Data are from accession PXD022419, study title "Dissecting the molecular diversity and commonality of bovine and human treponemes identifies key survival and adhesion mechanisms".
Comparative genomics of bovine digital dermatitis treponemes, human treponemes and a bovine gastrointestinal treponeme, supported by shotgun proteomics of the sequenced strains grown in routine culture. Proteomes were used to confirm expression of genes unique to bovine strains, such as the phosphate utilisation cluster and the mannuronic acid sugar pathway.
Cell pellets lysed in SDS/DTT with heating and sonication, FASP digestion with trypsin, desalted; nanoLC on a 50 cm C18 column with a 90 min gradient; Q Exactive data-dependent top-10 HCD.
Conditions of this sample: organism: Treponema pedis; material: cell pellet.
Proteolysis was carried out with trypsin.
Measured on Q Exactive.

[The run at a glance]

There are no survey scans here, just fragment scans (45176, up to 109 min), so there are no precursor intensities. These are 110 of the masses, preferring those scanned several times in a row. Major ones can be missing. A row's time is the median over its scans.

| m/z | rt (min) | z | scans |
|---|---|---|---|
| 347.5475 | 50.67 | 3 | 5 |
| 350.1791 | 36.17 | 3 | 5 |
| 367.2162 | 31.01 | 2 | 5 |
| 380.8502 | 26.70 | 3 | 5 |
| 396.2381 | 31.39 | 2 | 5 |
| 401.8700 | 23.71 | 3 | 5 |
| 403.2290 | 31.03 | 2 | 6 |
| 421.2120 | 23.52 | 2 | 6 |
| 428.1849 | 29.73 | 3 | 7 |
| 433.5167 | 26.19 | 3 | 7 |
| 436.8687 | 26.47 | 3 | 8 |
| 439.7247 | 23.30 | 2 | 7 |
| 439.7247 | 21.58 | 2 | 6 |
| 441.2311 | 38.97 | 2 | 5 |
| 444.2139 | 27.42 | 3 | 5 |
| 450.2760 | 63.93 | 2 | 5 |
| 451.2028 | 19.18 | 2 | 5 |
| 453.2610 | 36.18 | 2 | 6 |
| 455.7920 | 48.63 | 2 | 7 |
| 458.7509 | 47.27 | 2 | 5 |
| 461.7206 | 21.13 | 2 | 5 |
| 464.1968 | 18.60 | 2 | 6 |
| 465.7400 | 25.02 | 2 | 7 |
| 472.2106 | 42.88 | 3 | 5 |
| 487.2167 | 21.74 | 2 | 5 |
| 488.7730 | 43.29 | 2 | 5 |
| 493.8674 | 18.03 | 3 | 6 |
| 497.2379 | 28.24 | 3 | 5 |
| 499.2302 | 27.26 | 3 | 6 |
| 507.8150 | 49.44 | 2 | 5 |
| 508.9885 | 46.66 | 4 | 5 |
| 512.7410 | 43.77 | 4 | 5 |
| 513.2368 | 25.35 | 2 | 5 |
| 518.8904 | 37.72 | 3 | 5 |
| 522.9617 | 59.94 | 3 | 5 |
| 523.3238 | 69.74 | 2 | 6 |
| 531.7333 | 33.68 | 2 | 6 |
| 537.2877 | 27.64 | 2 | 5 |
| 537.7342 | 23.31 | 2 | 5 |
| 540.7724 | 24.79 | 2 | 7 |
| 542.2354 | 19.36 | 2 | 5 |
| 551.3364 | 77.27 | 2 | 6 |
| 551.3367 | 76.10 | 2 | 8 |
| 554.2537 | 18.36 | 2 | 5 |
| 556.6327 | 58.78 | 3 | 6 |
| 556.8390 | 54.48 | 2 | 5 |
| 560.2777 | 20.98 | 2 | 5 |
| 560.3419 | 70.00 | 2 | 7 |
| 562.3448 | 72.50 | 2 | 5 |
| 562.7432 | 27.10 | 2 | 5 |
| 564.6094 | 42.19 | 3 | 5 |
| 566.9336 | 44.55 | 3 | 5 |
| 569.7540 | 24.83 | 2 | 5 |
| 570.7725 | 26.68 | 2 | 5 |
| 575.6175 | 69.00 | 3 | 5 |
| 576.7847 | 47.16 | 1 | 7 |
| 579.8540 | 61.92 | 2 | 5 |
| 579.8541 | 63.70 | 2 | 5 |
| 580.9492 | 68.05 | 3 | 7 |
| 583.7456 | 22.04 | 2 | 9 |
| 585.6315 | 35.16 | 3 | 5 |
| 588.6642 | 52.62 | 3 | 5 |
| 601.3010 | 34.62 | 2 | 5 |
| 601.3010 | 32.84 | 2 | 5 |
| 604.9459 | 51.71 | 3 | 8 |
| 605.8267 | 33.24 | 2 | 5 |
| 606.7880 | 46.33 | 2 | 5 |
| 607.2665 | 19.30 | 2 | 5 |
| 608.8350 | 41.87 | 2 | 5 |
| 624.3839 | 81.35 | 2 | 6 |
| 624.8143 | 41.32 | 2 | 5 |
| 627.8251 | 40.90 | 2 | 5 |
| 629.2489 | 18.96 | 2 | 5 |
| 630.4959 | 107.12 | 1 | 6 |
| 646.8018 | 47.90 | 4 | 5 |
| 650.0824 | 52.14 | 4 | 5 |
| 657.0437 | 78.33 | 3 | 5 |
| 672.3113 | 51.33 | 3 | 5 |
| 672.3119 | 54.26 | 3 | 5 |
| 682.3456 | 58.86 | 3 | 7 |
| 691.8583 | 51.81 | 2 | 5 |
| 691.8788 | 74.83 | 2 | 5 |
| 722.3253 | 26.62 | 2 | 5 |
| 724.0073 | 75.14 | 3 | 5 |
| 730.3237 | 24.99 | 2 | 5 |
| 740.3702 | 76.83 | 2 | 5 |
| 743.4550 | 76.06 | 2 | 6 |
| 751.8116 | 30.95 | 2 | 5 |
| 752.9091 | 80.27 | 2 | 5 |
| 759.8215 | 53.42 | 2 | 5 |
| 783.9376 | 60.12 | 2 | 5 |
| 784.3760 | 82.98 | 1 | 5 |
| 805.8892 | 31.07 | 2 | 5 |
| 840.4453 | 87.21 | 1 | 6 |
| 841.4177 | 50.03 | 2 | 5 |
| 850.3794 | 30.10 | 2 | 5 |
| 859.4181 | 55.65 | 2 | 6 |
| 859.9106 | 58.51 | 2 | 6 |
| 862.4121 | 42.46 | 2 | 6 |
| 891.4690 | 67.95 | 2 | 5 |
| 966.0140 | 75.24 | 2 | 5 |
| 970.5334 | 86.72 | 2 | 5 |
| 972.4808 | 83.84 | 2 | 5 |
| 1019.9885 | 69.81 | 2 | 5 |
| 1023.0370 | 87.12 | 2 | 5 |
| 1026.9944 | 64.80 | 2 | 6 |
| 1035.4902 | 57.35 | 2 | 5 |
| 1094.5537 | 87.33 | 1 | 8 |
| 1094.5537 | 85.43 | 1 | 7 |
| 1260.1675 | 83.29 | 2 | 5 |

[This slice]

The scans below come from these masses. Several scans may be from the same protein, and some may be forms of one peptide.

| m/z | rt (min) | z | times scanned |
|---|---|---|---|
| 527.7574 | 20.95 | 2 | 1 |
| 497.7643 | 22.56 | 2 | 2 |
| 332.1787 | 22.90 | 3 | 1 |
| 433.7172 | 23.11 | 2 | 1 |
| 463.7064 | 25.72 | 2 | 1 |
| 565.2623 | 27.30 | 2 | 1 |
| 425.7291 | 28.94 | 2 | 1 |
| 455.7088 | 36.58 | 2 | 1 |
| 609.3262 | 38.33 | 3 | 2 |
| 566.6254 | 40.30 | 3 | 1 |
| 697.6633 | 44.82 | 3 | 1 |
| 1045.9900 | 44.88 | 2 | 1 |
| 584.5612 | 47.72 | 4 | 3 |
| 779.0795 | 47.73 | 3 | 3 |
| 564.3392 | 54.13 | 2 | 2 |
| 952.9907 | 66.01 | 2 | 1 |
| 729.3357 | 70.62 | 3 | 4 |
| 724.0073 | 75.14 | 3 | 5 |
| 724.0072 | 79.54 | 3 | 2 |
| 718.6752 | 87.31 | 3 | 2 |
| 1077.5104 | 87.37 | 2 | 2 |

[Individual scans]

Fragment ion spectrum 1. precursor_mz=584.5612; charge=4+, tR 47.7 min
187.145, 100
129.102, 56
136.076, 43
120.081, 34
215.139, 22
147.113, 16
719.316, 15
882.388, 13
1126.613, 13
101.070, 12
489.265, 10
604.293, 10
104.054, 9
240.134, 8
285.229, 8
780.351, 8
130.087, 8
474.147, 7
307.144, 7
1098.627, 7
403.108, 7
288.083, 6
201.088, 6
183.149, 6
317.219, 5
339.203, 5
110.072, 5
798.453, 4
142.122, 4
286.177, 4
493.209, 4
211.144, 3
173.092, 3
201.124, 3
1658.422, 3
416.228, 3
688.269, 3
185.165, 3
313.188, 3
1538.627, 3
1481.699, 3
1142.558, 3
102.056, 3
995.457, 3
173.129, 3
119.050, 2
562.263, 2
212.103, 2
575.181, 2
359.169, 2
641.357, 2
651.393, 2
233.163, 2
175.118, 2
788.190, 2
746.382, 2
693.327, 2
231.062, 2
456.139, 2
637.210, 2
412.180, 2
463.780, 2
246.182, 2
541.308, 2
Leading candidate: TIAEKPSKPLQFIYDDGDAVK
Confidence: near certain
From: Formate--tetrahydrofolate ligase (fhs, S6A2T9, Treponema pedis)
Matched peaks: y1 = 147.113; y2 = 246.182; y3 = 317.219; y5 = 489.265; y6 = 604.293; y7 = 719.316; y8 = 882.388; y9 = 995.457; y10 = 1142.558; b2 = 215.139; b3 = 286.177; y1-H2O = 129.102; y1-NH3 = 130.087; a2 = 187.145; int. AE-CO = 173.092; int. PL-CO = 183.149; int. AE = 201.088; int. PL = 211.144; int. DD = 231.062; int. DDG = 288.083; int. KPS = 313.188; int. PLQ = 339.203; int. DDGD = 403.108; immonium Q = 101.070; immonium E = 102.056; immonium F = 120.081; immonium Y = 136.076

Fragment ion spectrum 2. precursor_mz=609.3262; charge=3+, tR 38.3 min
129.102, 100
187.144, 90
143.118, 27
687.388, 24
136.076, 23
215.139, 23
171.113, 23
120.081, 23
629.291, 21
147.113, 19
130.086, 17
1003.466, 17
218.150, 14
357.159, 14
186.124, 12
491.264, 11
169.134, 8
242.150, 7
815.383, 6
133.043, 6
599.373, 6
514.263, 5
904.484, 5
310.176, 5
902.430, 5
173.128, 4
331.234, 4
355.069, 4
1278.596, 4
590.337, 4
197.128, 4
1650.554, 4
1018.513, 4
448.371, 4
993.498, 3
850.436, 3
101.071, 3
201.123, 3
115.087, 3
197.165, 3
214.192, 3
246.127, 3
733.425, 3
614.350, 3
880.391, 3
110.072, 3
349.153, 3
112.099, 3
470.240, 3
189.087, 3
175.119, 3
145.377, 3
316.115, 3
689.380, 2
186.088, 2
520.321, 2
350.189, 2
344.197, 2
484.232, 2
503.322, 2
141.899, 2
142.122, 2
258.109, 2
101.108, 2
Leading candidate: KIEESGFGKYPVC[+57.0215]IAK
Confidence: very likely
From: Formate--tetrahydrofolate ligase (fhs, S6A2T9, Treponema pedis)
Matched peaks: y1 = 147.113; y2 = 218.150; y3 = 331.234; y4 = 491.264; y5 = 590.337; y6 = 687.388; y6++ = 344.197; y1-H2O = 129.102; y1-NH3 = 130.086; y2-NH3 = 201.123; a1 = 101.108; a2 = 214.192; int. SGFG = 349.153; int. PVC[+57.0215] = 357.159; int. PVC[+57.0215]I = 470.240; immonium F = 120.081; immonium C(cam) = 133.043; immonium Y = 136.076

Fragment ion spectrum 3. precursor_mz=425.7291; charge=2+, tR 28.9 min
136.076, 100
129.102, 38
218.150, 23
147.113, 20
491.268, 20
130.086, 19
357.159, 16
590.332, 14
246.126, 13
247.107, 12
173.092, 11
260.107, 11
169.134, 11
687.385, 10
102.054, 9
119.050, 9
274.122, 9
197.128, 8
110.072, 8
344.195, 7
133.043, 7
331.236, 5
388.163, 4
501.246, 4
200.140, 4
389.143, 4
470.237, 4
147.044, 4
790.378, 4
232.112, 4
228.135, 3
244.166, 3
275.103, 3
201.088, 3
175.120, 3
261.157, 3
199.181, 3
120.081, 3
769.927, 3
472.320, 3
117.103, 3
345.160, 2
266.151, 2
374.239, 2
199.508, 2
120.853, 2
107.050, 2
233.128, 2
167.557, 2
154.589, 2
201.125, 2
Relative to scan 2, this peptide measures about 975.51 Da lighter. Shared peaks include that scan's y1, y2, y3, y4, y5, y6 and y6++.
Leading candidate: YPVC[+57.0215]IAK
Confidence: near certain
From: Formate--tetrahydrofolate ligase (fhs, S6A2T9, Treponema pedis)
Matched peaks: y1 = 147.113; y2 = 218.150; y3 = 331.236; y4 = 491.268; y5 = 590.332; y6 = 687.385; y6++ = 344.195; y1-H2O = 129.102; y1-NH3 = 130.086; y2-H2O = 200.140; y2-NH3 = 201.125; a2 = 233.128; int. PV-CO = 169.134; int. PV = 197.128; int. VC[+57.0215]-CO = 232.112; int. C[+57.0215]I-CO = 246.126; int. VC[+57.0215] = 260.107; int. C[+57.0215]I = 274.122; int. C[+57.0215]IA = 345.160; int. PVC[+57.0215] = 357.159; immonium C(cam) = 133.043; immonium Y = 136.076

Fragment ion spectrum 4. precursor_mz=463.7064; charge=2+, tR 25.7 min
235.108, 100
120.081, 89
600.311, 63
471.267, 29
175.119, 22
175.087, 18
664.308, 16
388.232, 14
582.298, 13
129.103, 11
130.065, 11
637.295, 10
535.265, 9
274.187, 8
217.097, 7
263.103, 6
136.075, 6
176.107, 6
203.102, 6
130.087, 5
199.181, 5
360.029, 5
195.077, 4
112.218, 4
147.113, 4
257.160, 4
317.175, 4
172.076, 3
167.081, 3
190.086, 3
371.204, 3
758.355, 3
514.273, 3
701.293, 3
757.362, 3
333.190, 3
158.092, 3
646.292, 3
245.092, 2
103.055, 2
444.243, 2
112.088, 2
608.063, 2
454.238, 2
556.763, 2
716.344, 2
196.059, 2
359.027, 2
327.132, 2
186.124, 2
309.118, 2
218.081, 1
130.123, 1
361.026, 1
Leading candidate: DFEM[+15.9949]NVR
Confidence: near certain
From: Formate--tetrahydrofolate ligase (fhs, S6A2T9, Treponema pedis)
Matched peaks: y1 = 175.119; y2 = 274.187; y3 = 388.232; y4 = 535.265; y5 = 664.308; b2 = 263.103; y1-NH3 = 158.092; y2-NH3 = 257.160; y3-NH3 = 371.204; y4-CH4SO = 471.267; y5-CH4SO = 600.311; y5-H2O = 646.292; b2-H2O = 245.092; a2 = 235.108; immonium R-NH3 = 112.088; immonium F = 120.081

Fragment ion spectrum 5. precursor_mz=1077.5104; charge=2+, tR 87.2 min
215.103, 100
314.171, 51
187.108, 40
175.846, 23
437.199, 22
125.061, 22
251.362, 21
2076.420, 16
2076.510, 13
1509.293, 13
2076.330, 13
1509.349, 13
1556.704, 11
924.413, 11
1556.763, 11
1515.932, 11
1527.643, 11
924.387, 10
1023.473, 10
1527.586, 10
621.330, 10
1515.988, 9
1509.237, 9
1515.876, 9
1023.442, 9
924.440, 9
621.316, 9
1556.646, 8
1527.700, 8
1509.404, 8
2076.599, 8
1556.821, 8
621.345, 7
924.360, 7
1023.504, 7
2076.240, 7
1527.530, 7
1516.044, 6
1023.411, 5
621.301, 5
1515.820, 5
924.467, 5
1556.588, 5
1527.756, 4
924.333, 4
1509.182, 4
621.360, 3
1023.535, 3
Leading candidate: DVVLNSGSEMVVAIMGDMMR
Confidence: very likely
From: Formate--tetrahydrofolate ligase (fhs, S6A2T9, Treponema pedis)
Matched peaks: y3 = 437.199; y8 = 924.413; y9 = 1023.473; b2 = 215.103; b3 = 314.171; b15-H2O = 1527.756; a2 = 187.108

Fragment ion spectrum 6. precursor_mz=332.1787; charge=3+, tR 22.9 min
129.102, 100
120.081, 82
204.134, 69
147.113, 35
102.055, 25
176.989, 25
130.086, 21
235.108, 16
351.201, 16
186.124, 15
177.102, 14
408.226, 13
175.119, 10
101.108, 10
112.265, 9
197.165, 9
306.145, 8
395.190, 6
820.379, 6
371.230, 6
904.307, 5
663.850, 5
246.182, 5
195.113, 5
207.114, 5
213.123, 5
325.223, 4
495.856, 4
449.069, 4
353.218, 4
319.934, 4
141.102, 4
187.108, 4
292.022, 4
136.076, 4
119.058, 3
Leading candidate: KIEESGFGK
Confidence: near certain
From: Formate--tetrahydrofolate ligase (fhs, S6A2T9, Treponema pedis)
Matched peaks: y1 = 147.113; y2 = 204.134; y3 = 351.201; y4 = 408.226; b3 = 371.230; y1-H2O = 129.102; y1-NH3 = 130.086; y2-H2O = 186.124; y2-NH3 = 187.108; b3-H2O = 353.218; a1 = 101.108; immonium E = 102.055; immonium F = 120.081

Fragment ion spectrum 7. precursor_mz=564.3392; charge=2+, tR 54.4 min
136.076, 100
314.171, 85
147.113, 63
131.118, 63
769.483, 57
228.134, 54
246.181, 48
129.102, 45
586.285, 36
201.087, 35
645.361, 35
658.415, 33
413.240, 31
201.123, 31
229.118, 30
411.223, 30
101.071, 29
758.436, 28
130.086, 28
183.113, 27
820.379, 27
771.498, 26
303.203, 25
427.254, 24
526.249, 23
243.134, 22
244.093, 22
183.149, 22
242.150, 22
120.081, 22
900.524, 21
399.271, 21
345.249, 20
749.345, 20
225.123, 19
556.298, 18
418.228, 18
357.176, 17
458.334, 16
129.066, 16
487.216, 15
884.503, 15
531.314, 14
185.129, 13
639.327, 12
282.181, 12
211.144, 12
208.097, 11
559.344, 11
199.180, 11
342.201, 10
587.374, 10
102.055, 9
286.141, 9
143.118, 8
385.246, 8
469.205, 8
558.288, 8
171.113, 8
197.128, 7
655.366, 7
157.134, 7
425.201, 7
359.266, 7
Leading candidate: GAVELAELVVK
Confidence: near certain
From: Formate--tetrahydrofolate ligase (fhs, S6A2T9, Treponema pedis)
Matched peaks: y1 = 147.113; y2 = 246.181; y3 = 345.249; y4 = 458.334; y5 = 587.374; y6 = 658.415; y7 = 771.498; b2 = 129.066; b3 = 228.134; b4 = 357.176; y1-H2O = 129.102; y1-NH3 = 130.086; a2 = 101.071; int. ELA = 314.171; int. VEL = 342.201; int. AVEL = 413.240; int. LAEL = 427.254; immonium E = 102.055
Likely co-fragmented peptide: KGEGDVYALINLDGVK, charge 3, m/z 564.31; its peaks: y3 = 303.203; y4 = 418.228; b5 = 487.216; y5 = 531.314; b6 = 586.285; b7 = 749.345; y7 = 758.436; b8 = 820.379

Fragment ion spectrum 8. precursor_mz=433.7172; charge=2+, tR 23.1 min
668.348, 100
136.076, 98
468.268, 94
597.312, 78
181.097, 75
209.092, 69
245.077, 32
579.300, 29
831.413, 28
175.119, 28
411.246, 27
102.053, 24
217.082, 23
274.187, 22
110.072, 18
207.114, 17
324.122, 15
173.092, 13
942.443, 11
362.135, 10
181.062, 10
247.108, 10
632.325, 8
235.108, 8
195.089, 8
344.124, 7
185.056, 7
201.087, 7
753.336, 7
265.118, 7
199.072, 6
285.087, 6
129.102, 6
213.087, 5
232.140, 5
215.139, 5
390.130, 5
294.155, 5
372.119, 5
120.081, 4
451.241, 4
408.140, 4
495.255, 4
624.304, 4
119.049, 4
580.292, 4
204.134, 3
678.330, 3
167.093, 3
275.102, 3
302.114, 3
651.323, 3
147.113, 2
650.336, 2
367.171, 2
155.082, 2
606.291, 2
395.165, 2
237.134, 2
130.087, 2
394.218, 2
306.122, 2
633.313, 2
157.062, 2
Leading candidate: IEESGFGK
Confidence: very likely
From: Formate--tetrahydrofolate ligase (fhs, S6A2T9, Treponema pedis)
Matched peaks: y1 = 147.113; y2 = 204.134; y5 = 495.255; y6 = 624.304; y7 = 753.336; y1-H2O = 129.102; y1-NH3 = 130.087; y6-H2O = 606.291; a2 = 215.139; immonium E = 102.053; immonium F = 120.081
Likely co-fragmented peptide: EPDEYAEGHVR, charge 3, m/z 434.53; its peaks: y1 = 175.119; y2 = 274.187; y3 = 411.246; y4 = 468.268; y5 = 597.312; y6 = 668.348; y7 = 831.413

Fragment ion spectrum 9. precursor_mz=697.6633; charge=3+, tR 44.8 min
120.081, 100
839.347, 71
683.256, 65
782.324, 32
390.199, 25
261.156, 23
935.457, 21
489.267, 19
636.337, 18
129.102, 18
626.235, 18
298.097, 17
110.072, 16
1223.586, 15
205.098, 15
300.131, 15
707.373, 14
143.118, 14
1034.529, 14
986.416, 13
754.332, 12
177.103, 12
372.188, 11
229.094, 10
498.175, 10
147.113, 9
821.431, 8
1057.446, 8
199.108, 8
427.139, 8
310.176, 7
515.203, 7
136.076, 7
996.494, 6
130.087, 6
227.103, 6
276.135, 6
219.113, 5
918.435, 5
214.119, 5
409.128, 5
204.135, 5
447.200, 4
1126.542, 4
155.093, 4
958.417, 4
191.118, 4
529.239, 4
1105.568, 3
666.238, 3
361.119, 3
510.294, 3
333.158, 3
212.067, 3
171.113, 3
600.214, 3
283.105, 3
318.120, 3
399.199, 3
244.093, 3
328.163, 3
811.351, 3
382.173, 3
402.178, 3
Leading candidate: HC[+57.0215]EAQGVGFAVNNAFVEGGK
Confidence: near certain
From: Formate--tetrahydrofolate ligase (fhs, S6A2T9, Treponema pedis)
Matched peaks: y1 = 147.113; y2 = 204.135; y3 = 261.156; y4 = 390.199; y5 = 489.267; y6 = 636.337; y7 = 707.373; y9 = 935.457; y10 = 1034.529; y11 = 1105.568; b2 = 298.097; b3 = 427.139; b4 = 498.175; b5 = 626.235; b6 = 683.256; b7 = 782.324; b8 = 839.347; b9 = 986.416; b10 = 1057.446; y1-H2O = 129.102; y1-NH3 = 130.087; y4-H2O = 372.188; y9-NH3 = 918.435; b3-H2O = 409.128; a7 = 754.332; a8 = 811.351; a9 = 958.417; int. AV-CO = 143.118; int. AV = 171.113; int. GF-CO = 177.103; int. FA-CO = 191.118; int. GF = 205.098; int. VN = 214.119; int. FA = 219.113; int. NN = 229.094; int. EGG = 244.093; int. GFA = 276.135; int. NNA = 300.131; int. VNN = 328.163; int. NAF = 333.158; int. C[+57.0215]EA = 361.119; int. AVNN = 399.199; int. NNAF = 447.200; immonium H = 110.072; immonium F = 120.081

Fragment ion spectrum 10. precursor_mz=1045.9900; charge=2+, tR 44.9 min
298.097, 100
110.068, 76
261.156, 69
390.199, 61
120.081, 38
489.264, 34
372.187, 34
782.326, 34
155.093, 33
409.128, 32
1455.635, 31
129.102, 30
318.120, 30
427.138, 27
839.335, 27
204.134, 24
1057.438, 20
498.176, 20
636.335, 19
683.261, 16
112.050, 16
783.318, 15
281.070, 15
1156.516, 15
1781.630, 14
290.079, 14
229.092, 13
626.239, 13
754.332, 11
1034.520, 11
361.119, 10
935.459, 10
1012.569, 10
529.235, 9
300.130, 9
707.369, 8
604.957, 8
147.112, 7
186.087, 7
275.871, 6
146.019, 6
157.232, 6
Same neutral mass as scan 9, at another charge and at about the same time. Shared peaks include scan 9's y2, y3, y4, y5, y6, y7, y9 and y10.
Leading candidate: HC[+57.0215]EAQGVGFAVNNAFVEGGK
Confidence: near certain
From: Formate--tetrahydrofolate ligase (fhs, S6A2T9, Treponema pedis)
Matched peaks: y1 = 147.112; y2 = 204.134; y3 = 261.156; y4 = 390.199; y5 = 489.264; y6 = 636.335; y7 = 707.369; y9 = 935.459; y10 = 1034.520; b2 = 298.097; b3 = 427.138; b4 = 498.176; b5 = 626.239; b6 = 683.261; b7 = 782.326; b8 = 839.335; b10 = 1057.438; b10++ = 529.235; b11 = 1156.516; b14 = 1455.635; y1-H2O = 129.102; y4-H2O = 372.187; b3-H2O = 409.128; a7 = 754.332; int. QG = 186.087; int. NN = 229.092; int. C[+57.0215]E = 290.079; int. NNA = 300.130; int. C[+57.0215]EA = 361.119; immonium F = 120.081

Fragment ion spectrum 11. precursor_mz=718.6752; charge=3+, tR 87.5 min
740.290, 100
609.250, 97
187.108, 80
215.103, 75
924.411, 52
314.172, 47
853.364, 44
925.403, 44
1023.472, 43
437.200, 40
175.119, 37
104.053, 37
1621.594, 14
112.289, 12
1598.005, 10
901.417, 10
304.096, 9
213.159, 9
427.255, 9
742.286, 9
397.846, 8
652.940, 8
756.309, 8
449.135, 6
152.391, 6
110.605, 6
The same neutral mass as scan 5, in a different charge state and at about the same time. The peaks in common include that scan's b2, b3, y3, y8 and y9.
Leading candidate: DVVLNSGSEMVVAIMGDMMR
Confidence: near certain
From: Formate--tetrahydrofolate ligase (fhs, S6A2T9, Treponema pedis)
Matched peaks: y1 = 175.119; y3 = 437.200; y5 = 609.250; y6 = 740.290; y8 = 924.411; y9 = 1023.472; b2 = 215.103; b3 = 314.172; b4 = 427.255; b9 = 901.417; a2 = 187.108; int. VL = 213.159; int. MGD = 304.096; immonium M = 104.053

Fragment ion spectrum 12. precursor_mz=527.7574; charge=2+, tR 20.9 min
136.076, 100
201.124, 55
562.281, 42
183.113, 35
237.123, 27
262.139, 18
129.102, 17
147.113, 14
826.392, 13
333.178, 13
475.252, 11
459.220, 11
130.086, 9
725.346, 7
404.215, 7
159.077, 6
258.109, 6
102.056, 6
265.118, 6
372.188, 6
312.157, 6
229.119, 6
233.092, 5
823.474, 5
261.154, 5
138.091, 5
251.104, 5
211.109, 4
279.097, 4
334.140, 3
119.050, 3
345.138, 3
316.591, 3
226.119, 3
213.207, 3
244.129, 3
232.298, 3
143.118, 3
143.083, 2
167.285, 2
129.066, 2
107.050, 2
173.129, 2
Leading candidate: EVTYSAAADK
Confidence: near certain
From: Formate--tetrahydrofolate ligase (fhs, S6A2T9, Treponema pedis)
Matched peaks: y1 = 147.113; y2 = 262.139; y3 = 333.178; y4 = 404.215; y5 = 475.252; y6 = 562.281; y7 = 725.346; y8 = 826.392; b2 = 229.119; y1-H2O = 129.102; y1-NH3 = 130.086; y2-H2O = 244.129; b2-H2O = 211.109; b3-H2O = 312.157; a1 = 102.056; a2 = 201.124; int. AA = 143.083; int. SA = 159.077; int. YS-H2O = 233.092; int. TY-CO = 237.123; int. YS = 251.104; int. AAD = 258.109; int. TY = 265.118; immonium Y = 136.076

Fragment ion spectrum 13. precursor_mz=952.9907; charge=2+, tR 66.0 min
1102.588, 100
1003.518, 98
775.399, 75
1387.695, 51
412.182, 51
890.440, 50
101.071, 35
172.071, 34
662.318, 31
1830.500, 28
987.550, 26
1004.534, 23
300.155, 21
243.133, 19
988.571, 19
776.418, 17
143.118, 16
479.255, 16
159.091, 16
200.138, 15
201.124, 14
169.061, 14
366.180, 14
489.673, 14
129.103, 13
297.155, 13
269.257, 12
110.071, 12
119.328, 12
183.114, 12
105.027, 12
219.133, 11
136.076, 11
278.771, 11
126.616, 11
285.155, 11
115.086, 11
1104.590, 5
Leading candidate: DPQAIHIDLVNGNIEGLS
Confidence: very likely
From: Formate--tetrahydrofolate ligase (fhs, S6A2T9, Treponema pedis)
Matched peaks: y2 = 219.133; b4 = 412.182; b8 = 890.440; b9 = 1003.518; b10 = 1102.588; b13 = 1387.695; y2-H2O = 201.124; int. NG = 172.071; int. IE = 243.133; int. GNI = 285.155; int. PQA = 297.155; int. IEG = 300.155; immonium Q = 101.071; immonium H = 110.071

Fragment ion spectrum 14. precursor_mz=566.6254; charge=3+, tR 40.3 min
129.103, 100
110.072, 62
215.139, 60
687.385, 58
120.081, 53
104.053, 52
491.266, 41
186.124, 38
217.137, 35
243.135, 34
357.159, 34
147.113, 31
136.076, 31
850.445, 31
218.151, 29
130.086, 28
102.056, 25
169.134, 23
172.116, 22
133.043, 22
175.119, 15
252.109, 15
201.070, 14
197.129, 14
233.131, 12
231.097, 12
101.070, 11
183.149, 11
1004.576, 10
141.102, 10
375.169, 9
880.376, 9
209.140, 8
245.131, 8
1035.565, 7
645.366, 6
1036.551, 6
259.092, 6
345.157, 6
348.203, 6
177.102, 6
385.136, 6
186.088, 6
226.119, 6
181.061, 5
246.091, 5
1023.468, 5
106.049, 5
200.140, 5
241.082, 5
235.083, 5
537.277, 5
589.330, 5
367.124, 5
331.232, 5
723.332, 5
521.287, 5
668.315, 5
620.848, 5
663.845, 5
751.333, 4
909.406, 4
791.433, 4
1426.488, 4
Relative to scan 2, the neutral mass is about 128.10 Da lighter. Recurring here: that scan's y1, y2, y3, y4 and y6.
Leading candidate: IEESGFGKYPVC[+57.0215]IAK
Confidence: near certain
From: Formate--tetrahydrofolate ligase (fhs, S6A2T9, Treponema pedis)
Matched peaks: y1 = 147.113; y2 = 218.151; y3 = 331.232; y4 = 491.266; y6 = 687.385; y7 = 850.445; y9 = 1035.565; y12++ = 663.845; b2 = 243.135; y1-H2O = 129.103; y1-NH3 = 130.086; y2-H2O = 200.140; a2 = 215.139; int. C[+57.0215]IA = 345.157; int. PVC[+57.0215] = 357.159; immonium E = 102.056; immonium F = 120.081; immonium C(cam) = 133.043; immonium Y = 136.076

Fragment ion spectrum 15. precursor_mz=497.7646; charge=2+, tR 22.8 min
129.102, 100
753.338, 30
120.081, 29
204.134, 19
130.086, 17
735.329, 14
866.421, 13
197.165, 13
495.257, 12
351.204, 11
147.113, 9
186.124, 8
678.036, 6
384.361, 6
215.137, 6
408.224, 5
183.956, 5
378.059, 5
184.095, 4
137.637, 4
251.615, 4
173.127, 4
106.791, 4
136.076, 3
Same neutral mass as scan 6, in a different charge state and at about the same time. Shared peaks include that scan's y1, y2, y3 and y4.
Leading candidate: KIEESGFGK
Confidence: near certain
From: Formate--tetrahydrofolate ligase (fhs, S6A2T9, Treponema pedis)
Matched peaks: y1 = 147.113; y2 = 204.134; y3 = 351.204; y4 = 408.224; y5 = 495.257; y7 = 753.338; y8 = 866.421; y1-H2O = 129.102; y1-NH3 = 130.086; y2-H2O = 186.124; y7-H2O = 735.329; immonium F = 120.081

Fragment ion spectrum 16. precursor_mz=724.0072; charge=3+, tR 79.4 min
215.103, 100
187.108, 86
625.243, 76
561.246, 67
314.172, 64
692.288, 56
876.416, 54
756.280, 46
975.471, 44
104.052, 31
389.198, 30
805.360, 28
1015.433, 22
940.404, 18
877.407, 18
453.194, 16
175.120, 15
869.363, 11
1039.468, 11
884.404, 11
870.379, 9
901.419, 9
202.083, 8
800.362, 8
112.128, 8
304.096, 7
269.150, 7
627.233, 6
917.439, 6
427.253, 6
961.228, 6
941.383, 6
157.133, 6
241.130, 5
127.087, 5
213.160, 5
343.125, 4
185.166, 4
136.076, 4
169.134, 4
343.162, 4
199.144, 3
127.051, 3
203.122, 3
Leading candidate: DVVLNSGSEMVVAIMGDMM[+15.9949]R
Confidence: toss-up
Other possibilities: DVVLNSGSEMVVAIMGDM[+15.9949]MR, toss-up
From: Formate--tetrahydrofolate ligase (fhs, S6A2T9, Treponema pedis)
Matched peaks, taking the likeliest candidate: y1 = 175.120; y3 = 453.194; y5 = 625.243; y6 = 756.280; y7 = 869.363; y8 = 940.404; y9 = 1039.468; b2 = 215.103; b3 = 314.172; b4 = 427.253; b9 = 901.419; y3-CH4SO = 389.198; y5-CH4SO = 561.246; y6-CH4SO = 692.288; y9-CH4SO = 975.471; b9-NH3 = 884.404; b10-NH3 = 1015.433; a2 = 187.108; int. VL-CO = 185.166; int. VV = 199.144; int. NS = 202.083; int. VL = 213.160; int. MGD = 304.096; immonium M = 104.052

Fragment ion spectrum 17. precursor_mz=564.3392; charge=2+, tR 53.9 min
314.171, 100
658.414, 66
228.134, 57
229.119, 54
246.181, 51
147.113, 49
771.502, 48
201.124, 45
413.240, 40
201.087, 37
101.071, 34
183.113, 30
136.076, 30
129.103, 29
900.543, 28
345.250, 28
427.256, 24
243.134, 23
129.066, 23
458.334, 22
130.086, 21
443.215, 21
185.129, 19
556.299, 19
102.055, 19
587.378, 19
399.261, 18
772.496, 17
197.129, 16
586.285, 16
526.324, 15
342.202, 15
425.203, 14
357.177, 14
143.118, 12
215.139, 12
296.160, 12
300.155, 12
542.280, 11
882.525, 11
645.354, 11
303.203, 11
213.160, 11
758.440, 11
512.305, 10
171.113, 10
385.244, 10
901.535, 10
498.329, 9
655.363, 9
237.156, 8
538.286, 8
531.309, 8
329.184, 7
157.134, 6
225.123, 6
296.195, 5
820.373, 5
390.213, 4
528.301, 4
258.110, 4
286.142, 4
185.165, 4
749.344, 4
The same precursor as scan 7 and at about the same time. The peaks in common include scan 7's b4, y1, y2, y3, y4, y5, y6 and y7.
Leading candidate: GAVELAELVVK
Confidence: near certain
From: Formate--tetrahydrofolate ligase (fhs, S6A2T9, Treponema pedis)
Matched peaks: y1 = 147.113; y2 = 246.181; y3 = 345.250; y4 = 458.334; y5 = 587.378; y6 = 658.414; y7 = 771.502; y8 = 900.543; b2 = 129.066; b3 = 228.134; b4 = 357.177; y1-H2O = 129.103; y1-NH3 = 130.086; y8-H2O = 882.525; a2 = 101.071; a4 = 329.184; int. ELA-H2O = 296.160; int. AVE = 300.155; int. ELA = 314.171; int. VEL = 342.202; int. AVEL = 413.240; int. LAEL = 427.256; int. ELAE = 443.215; immonium E = 102.055
Likely co-fragmented peptide: KGEGDVYALINLDGVK, charge 3, m/z 564.31; its peaks: y3 = 303.203; b6 = 586.285; y6 = 645.354; b7 = 749.344; y7 = 758.440

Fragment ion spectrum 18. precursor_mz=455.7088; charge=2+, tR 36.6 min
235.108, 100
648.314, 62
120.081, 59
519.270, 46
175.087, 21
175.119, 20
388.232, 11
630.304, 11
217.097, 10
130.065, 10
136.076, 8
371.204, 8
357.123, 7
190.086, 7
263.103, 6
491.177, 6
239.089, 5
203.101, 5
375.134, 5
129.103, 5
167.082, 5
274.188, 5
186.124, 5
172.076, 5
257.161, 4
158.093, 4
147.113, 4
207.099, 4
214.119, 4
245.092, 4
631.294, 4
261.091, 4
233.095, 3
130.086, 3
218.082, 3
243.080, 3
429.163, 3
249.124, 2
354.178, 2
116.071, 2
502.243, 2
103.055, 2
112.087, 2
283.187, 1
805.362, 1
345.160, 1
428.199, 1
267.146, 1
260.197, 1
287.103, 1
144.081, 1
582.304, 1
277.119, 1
Compared with scan 4, the neutral mass is about 16.00 Da lighter. The peaks in common include scan 4's b2, y1, y2 and y3. Shifted by that mass: that scan's y4 to 519.270, y5 to 648.314.
Leading candidate: DFEMNVR
Confidence: near certain
From: Formate--tetrahydrofolate ligase (fhs, S6A2T9, Treponema pedis)
Matched peaks: y1 = 175.119; y2 = 274.188; y3 = 388.232; y4 = 519.270; y5 = 648.314; b2 = 263.103; y1-NH3 = 158.093; y2-NH3 = 257.161; y3-NH3 = 371.204; y4-NH3 = 502.243; y5-H2O = 630.304; y5-NH3 = 631.294; b2-H2O = 245.092; a2 = 235.108; int. NV-CO = 186.124; int. NV = 214.119; int. EM-CO = 233.095; int. EM-H2O = 243.080; int. FE-CO = 249.124; int. EM = 261.091; int. FE = 277.119; int. MNV = 345.160; int. EMN-H2O = 357.123; int. EMN = 375.134; immonium R-NH3 = 112.087; immonium F = 120.081

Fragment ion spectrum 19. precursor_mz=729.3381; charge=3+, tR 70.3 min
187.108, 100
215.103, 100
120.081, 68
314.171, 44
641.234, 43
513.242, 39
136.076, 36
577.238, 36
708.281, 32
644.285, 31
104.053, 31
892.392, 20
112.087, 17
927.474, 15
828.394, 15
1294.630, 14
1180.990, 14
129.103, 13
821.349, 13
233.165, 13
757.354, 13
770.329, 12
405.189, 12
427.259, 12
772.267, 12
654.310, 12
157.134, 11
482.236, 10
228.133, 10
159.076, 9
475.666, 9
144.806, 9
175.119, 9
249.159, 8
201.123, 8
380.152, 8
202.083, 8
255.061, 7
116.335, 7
Compared with scan 11, this peptide measures about 31.99 Da heavier. Shared peaks include scan 11's b2, b3, b4 and y1. Moved by the same mass: scan 11's y5 to 641.234, y6 to 772.267.
Leading candidate: DVVLNSGSEMVVAIMGDM[+15.9949]M[+15.9949]R
Confidence: very likely
From: Formate--tetrahydrofolate ligase (fhs, S6A2T9, Treponema pedis)
Matched peaks: y1 = 175.119; y5 = 641.234; y6 = 772.267; b2 = 215.103; b3 = 314.171; b4 = 427.259; y3-CH4SO = 405.189; y5-CH4SO = 577.238; y6-CH4SO = 708.281; a2 = 187.108; immonium M = 104.053; immonium R-NH3 = 112.087

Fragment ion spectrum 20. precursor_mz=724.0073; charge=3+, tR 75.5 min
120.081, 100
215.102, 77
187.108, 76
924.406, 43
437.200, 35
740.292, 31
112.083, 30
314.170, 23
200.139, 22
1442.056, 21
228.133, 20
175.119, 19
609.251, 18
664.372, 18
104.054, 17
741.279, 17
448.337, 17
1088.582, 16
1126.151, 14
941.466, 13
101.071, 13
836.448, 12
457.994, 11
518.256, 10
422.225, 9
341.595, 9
Compared with scan 19, this peptide measures about 15.99 Da lighter. The peaks in common include scan 19's b2, b3 and y1.
Leading candidate: DVVLNSGSEM[+15.9949]VVAIMGDMMR
Confidence: very likely
From: Formate--tetrahydrofolate ligase (fhs, S6A2T9, Treponema pedis)
Matched peaks: y1 = 175.119; y3 = 437.200; y5 = 609.251; y6 = 740.292; y8 = 924.406; b2 = 215.102; b3 = 314.170; a2 = 187.108; int. LN-CO = 200.139; int. LN = 228.133; immonium M = 104.054

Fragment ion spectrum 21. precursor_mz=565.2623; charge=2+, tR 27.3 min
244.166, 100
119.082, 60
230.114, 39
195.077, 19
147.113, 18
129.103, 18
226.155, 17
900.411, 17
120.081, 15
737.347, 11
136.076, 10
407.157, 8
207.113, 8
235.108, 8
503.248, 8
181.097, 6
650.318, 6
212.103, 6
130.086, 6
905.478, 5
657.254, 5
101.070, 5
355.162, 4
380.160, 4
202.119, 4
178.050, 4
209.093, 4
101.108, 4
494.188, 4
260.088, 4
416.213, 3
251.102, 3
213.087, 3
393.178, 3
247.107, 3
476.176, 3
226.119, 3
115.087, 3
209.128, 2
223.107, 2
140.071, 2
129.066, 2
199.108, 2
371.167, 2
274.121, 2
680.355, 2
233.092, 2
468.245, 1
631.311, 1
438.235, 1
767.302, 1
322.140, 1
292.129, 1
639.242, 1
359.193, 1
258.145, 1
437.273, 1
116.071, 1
Leading candidate: TQYSFSGDPK
Confidence: near certain
From: Formate--tetrahydrofolate ligase (fhs, S6A2T9, Treponema pedis)
Matched peaks: y1 = 147.113; y2 = 244.166; y3 = 359.193; y4 = 416.213; y5 = 503.248; y6 = 650.318; y7 = 737.347; y8 = 900.411; b2 = 230.114; b3 = 393.178; y1-H2O = 129.103; y1-NH3 = 130.086; y2-H2O = 226.155; b2-H2O = 212.103; b2-NH3 = 213.087; a2 = 202.119; int. SF-CO = 207.113; int. YS-CO = 223.107; int. YS-H2O = 233.092; int. SF = 235.108; int. YS = 251.102; int. SGD = 260.088; int. QY = 292.129; int. SFS = 322.140; int. FSGD = 407.157; immonium Q = 101.070; immonium K = 101.108; immonium F = 120.081; immonium Y = 136.076

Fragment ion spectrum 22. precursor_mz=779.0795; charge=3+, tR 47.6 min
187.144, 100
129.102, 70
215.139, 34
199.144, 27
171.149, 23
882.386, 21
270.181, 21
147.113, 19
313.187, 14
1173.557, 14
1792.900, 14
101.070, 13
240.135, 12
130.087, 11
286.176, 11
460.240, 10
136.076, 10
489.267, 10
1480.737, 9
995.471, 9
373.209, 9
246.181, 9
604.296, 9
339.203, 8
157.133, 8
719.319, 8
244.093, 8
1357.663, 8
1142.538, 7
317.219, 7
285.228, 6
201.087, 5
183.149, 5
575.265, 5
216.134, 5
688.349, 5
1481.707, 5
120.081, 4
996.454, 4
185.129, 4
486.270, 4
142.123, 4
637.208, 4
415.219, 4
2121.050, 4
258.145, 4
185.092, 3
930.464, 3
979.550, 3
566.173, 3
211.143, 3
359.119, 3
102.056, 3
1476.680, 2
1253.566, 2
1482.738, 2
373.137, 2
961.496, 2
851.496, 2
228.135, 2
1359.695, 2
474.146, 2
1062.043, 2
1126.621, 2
Same neutral mass as scan 1, in a different charge state and at about the same time. Recurring here: that scan's y2, y3, y5, y6, y7, y8, y9 and y10.
Leading candidate: TIAEKPSKPLQFIYDDGDAVK
Confidence: near certain
From: Formate--tetrahydrofolate ligase (fhs, S6A2T9, Treponema pedis)
Matched peaks: y1 = 147.113; y2 = 246.181; y3 = 317.219; y5 = 489.267; y6 = 604.296; y7 = 719.319; y8 = 882.386; y9 = 995.471; y10 = 1142.538; y13 = 1480.737; y16 = 1792.900; b2 = 215.139; b3 = 286.176; b4 = 415.219; y1-H2O = 129.102; y1-NH3 = 130.087; y11-NH3 = 1253.566; a2 = 187.144; int. IA-CO = 157.133; int. PL-CO = 183.149; int. PS = 185.092; int. IA = 185.129; int. AE = 201.087; int. PL = 211.143; int. SK = 216.134; int. EK-H2O = 240.135; int. GDA = 244.093; int. EK = 258.145; int. KPS = 313.187; int. PLQ = 339.203; int. DGDA = 359.119; int. PLQF = 486.270; immonium Q = 101.070; immonium E = 102.056; immonium F = 120.081; immonium Y = 136.076
Likely co-fragmented peptide: VVAINEELLDSPEK, charge 2, m/z 778.41; its peaks: b2 = 199.144; b3 = 270.181; y3 = 373.209; y4 = 460.240; y5 = 575.265; y6 = 688.349; y10 = 1173.557

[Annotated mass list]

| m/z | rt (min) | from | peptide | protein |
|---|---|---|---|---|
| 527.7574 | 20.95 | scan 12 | EVTYSAAADK | fhs |
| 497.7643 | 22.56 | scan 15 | KIEESGFGK | fhs |
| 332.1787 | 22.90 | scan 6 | KIEESGFGK | fhs |
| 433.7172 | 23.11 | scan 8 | IEESGFGK | fhs |
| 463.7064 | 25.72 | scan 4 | DFEM[+15.9949]NVR | fhs |
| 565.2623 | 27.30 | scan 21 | TQYSFSGDPK | fhs |
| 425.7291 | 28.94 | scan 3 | YPVC[+57.0215]IAK | fhs |
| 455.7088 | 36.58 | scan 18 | DFEMNVR | fhs |
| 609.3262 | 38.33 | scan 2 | KIEESGFGKYPVC[+57.0215]IAK | fhs |
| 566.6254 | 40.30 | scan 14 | IEESGFGKYPVC[+57.0215]IAK | fhs |
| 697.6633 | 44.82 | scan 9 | HC[+57.0215]EAQGVGFAVNNAFVEGGK | fhs |
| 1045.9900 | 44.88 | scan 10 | HC[+57.0215]EAQGVGFAVNNAFVEGGK | fhs |
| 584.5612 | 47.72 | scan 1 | TIAEKPSKPLQFIYDDGDAVK | fhs |
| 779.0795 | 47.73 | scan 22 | TIAEKPSKPLQFIYDDGDAVK | fhs |
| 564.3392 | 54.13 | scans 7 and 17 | GAVELAELVVK | fhs |
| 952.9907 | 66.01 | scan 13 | DPQAIHIDLVNGNIEGLS | fhs |
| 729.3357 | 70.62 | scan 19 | DVVLNSGSEMVVAIMGDM[+15.9949]M[+15.9949]R | fhs |
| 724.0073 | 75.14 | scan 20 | DVVLNSGSEM[+15.9949]VVAIMGDMMR | fhs |
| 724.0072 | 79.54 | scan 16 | DVVLNSGSEMVVAIMGDMM[+15.9949]R (site uncertain) | fhs |
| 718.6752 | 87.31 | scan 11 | DVVLNSGSEMVVAIMGDMMR | fhs |
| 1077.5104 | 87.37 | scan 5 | DVVLNSGSEMVVAIMGDMMR | fhs |

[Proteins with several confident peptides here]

- Scans 1, 2, 3, 4, 5, 6, 7, 8, 9, 10, 11, 12, 13, 14, 15, 16, 17, 18, 19, 20, 21 and 22: 13 peptides of Formate--tetrahydrofolate ligase (fhs, S6A2T9, Treponema pedis). These scans cover residues 354-405, 420-429, 433-458, 465-491 and 498-515 of its 515 residues.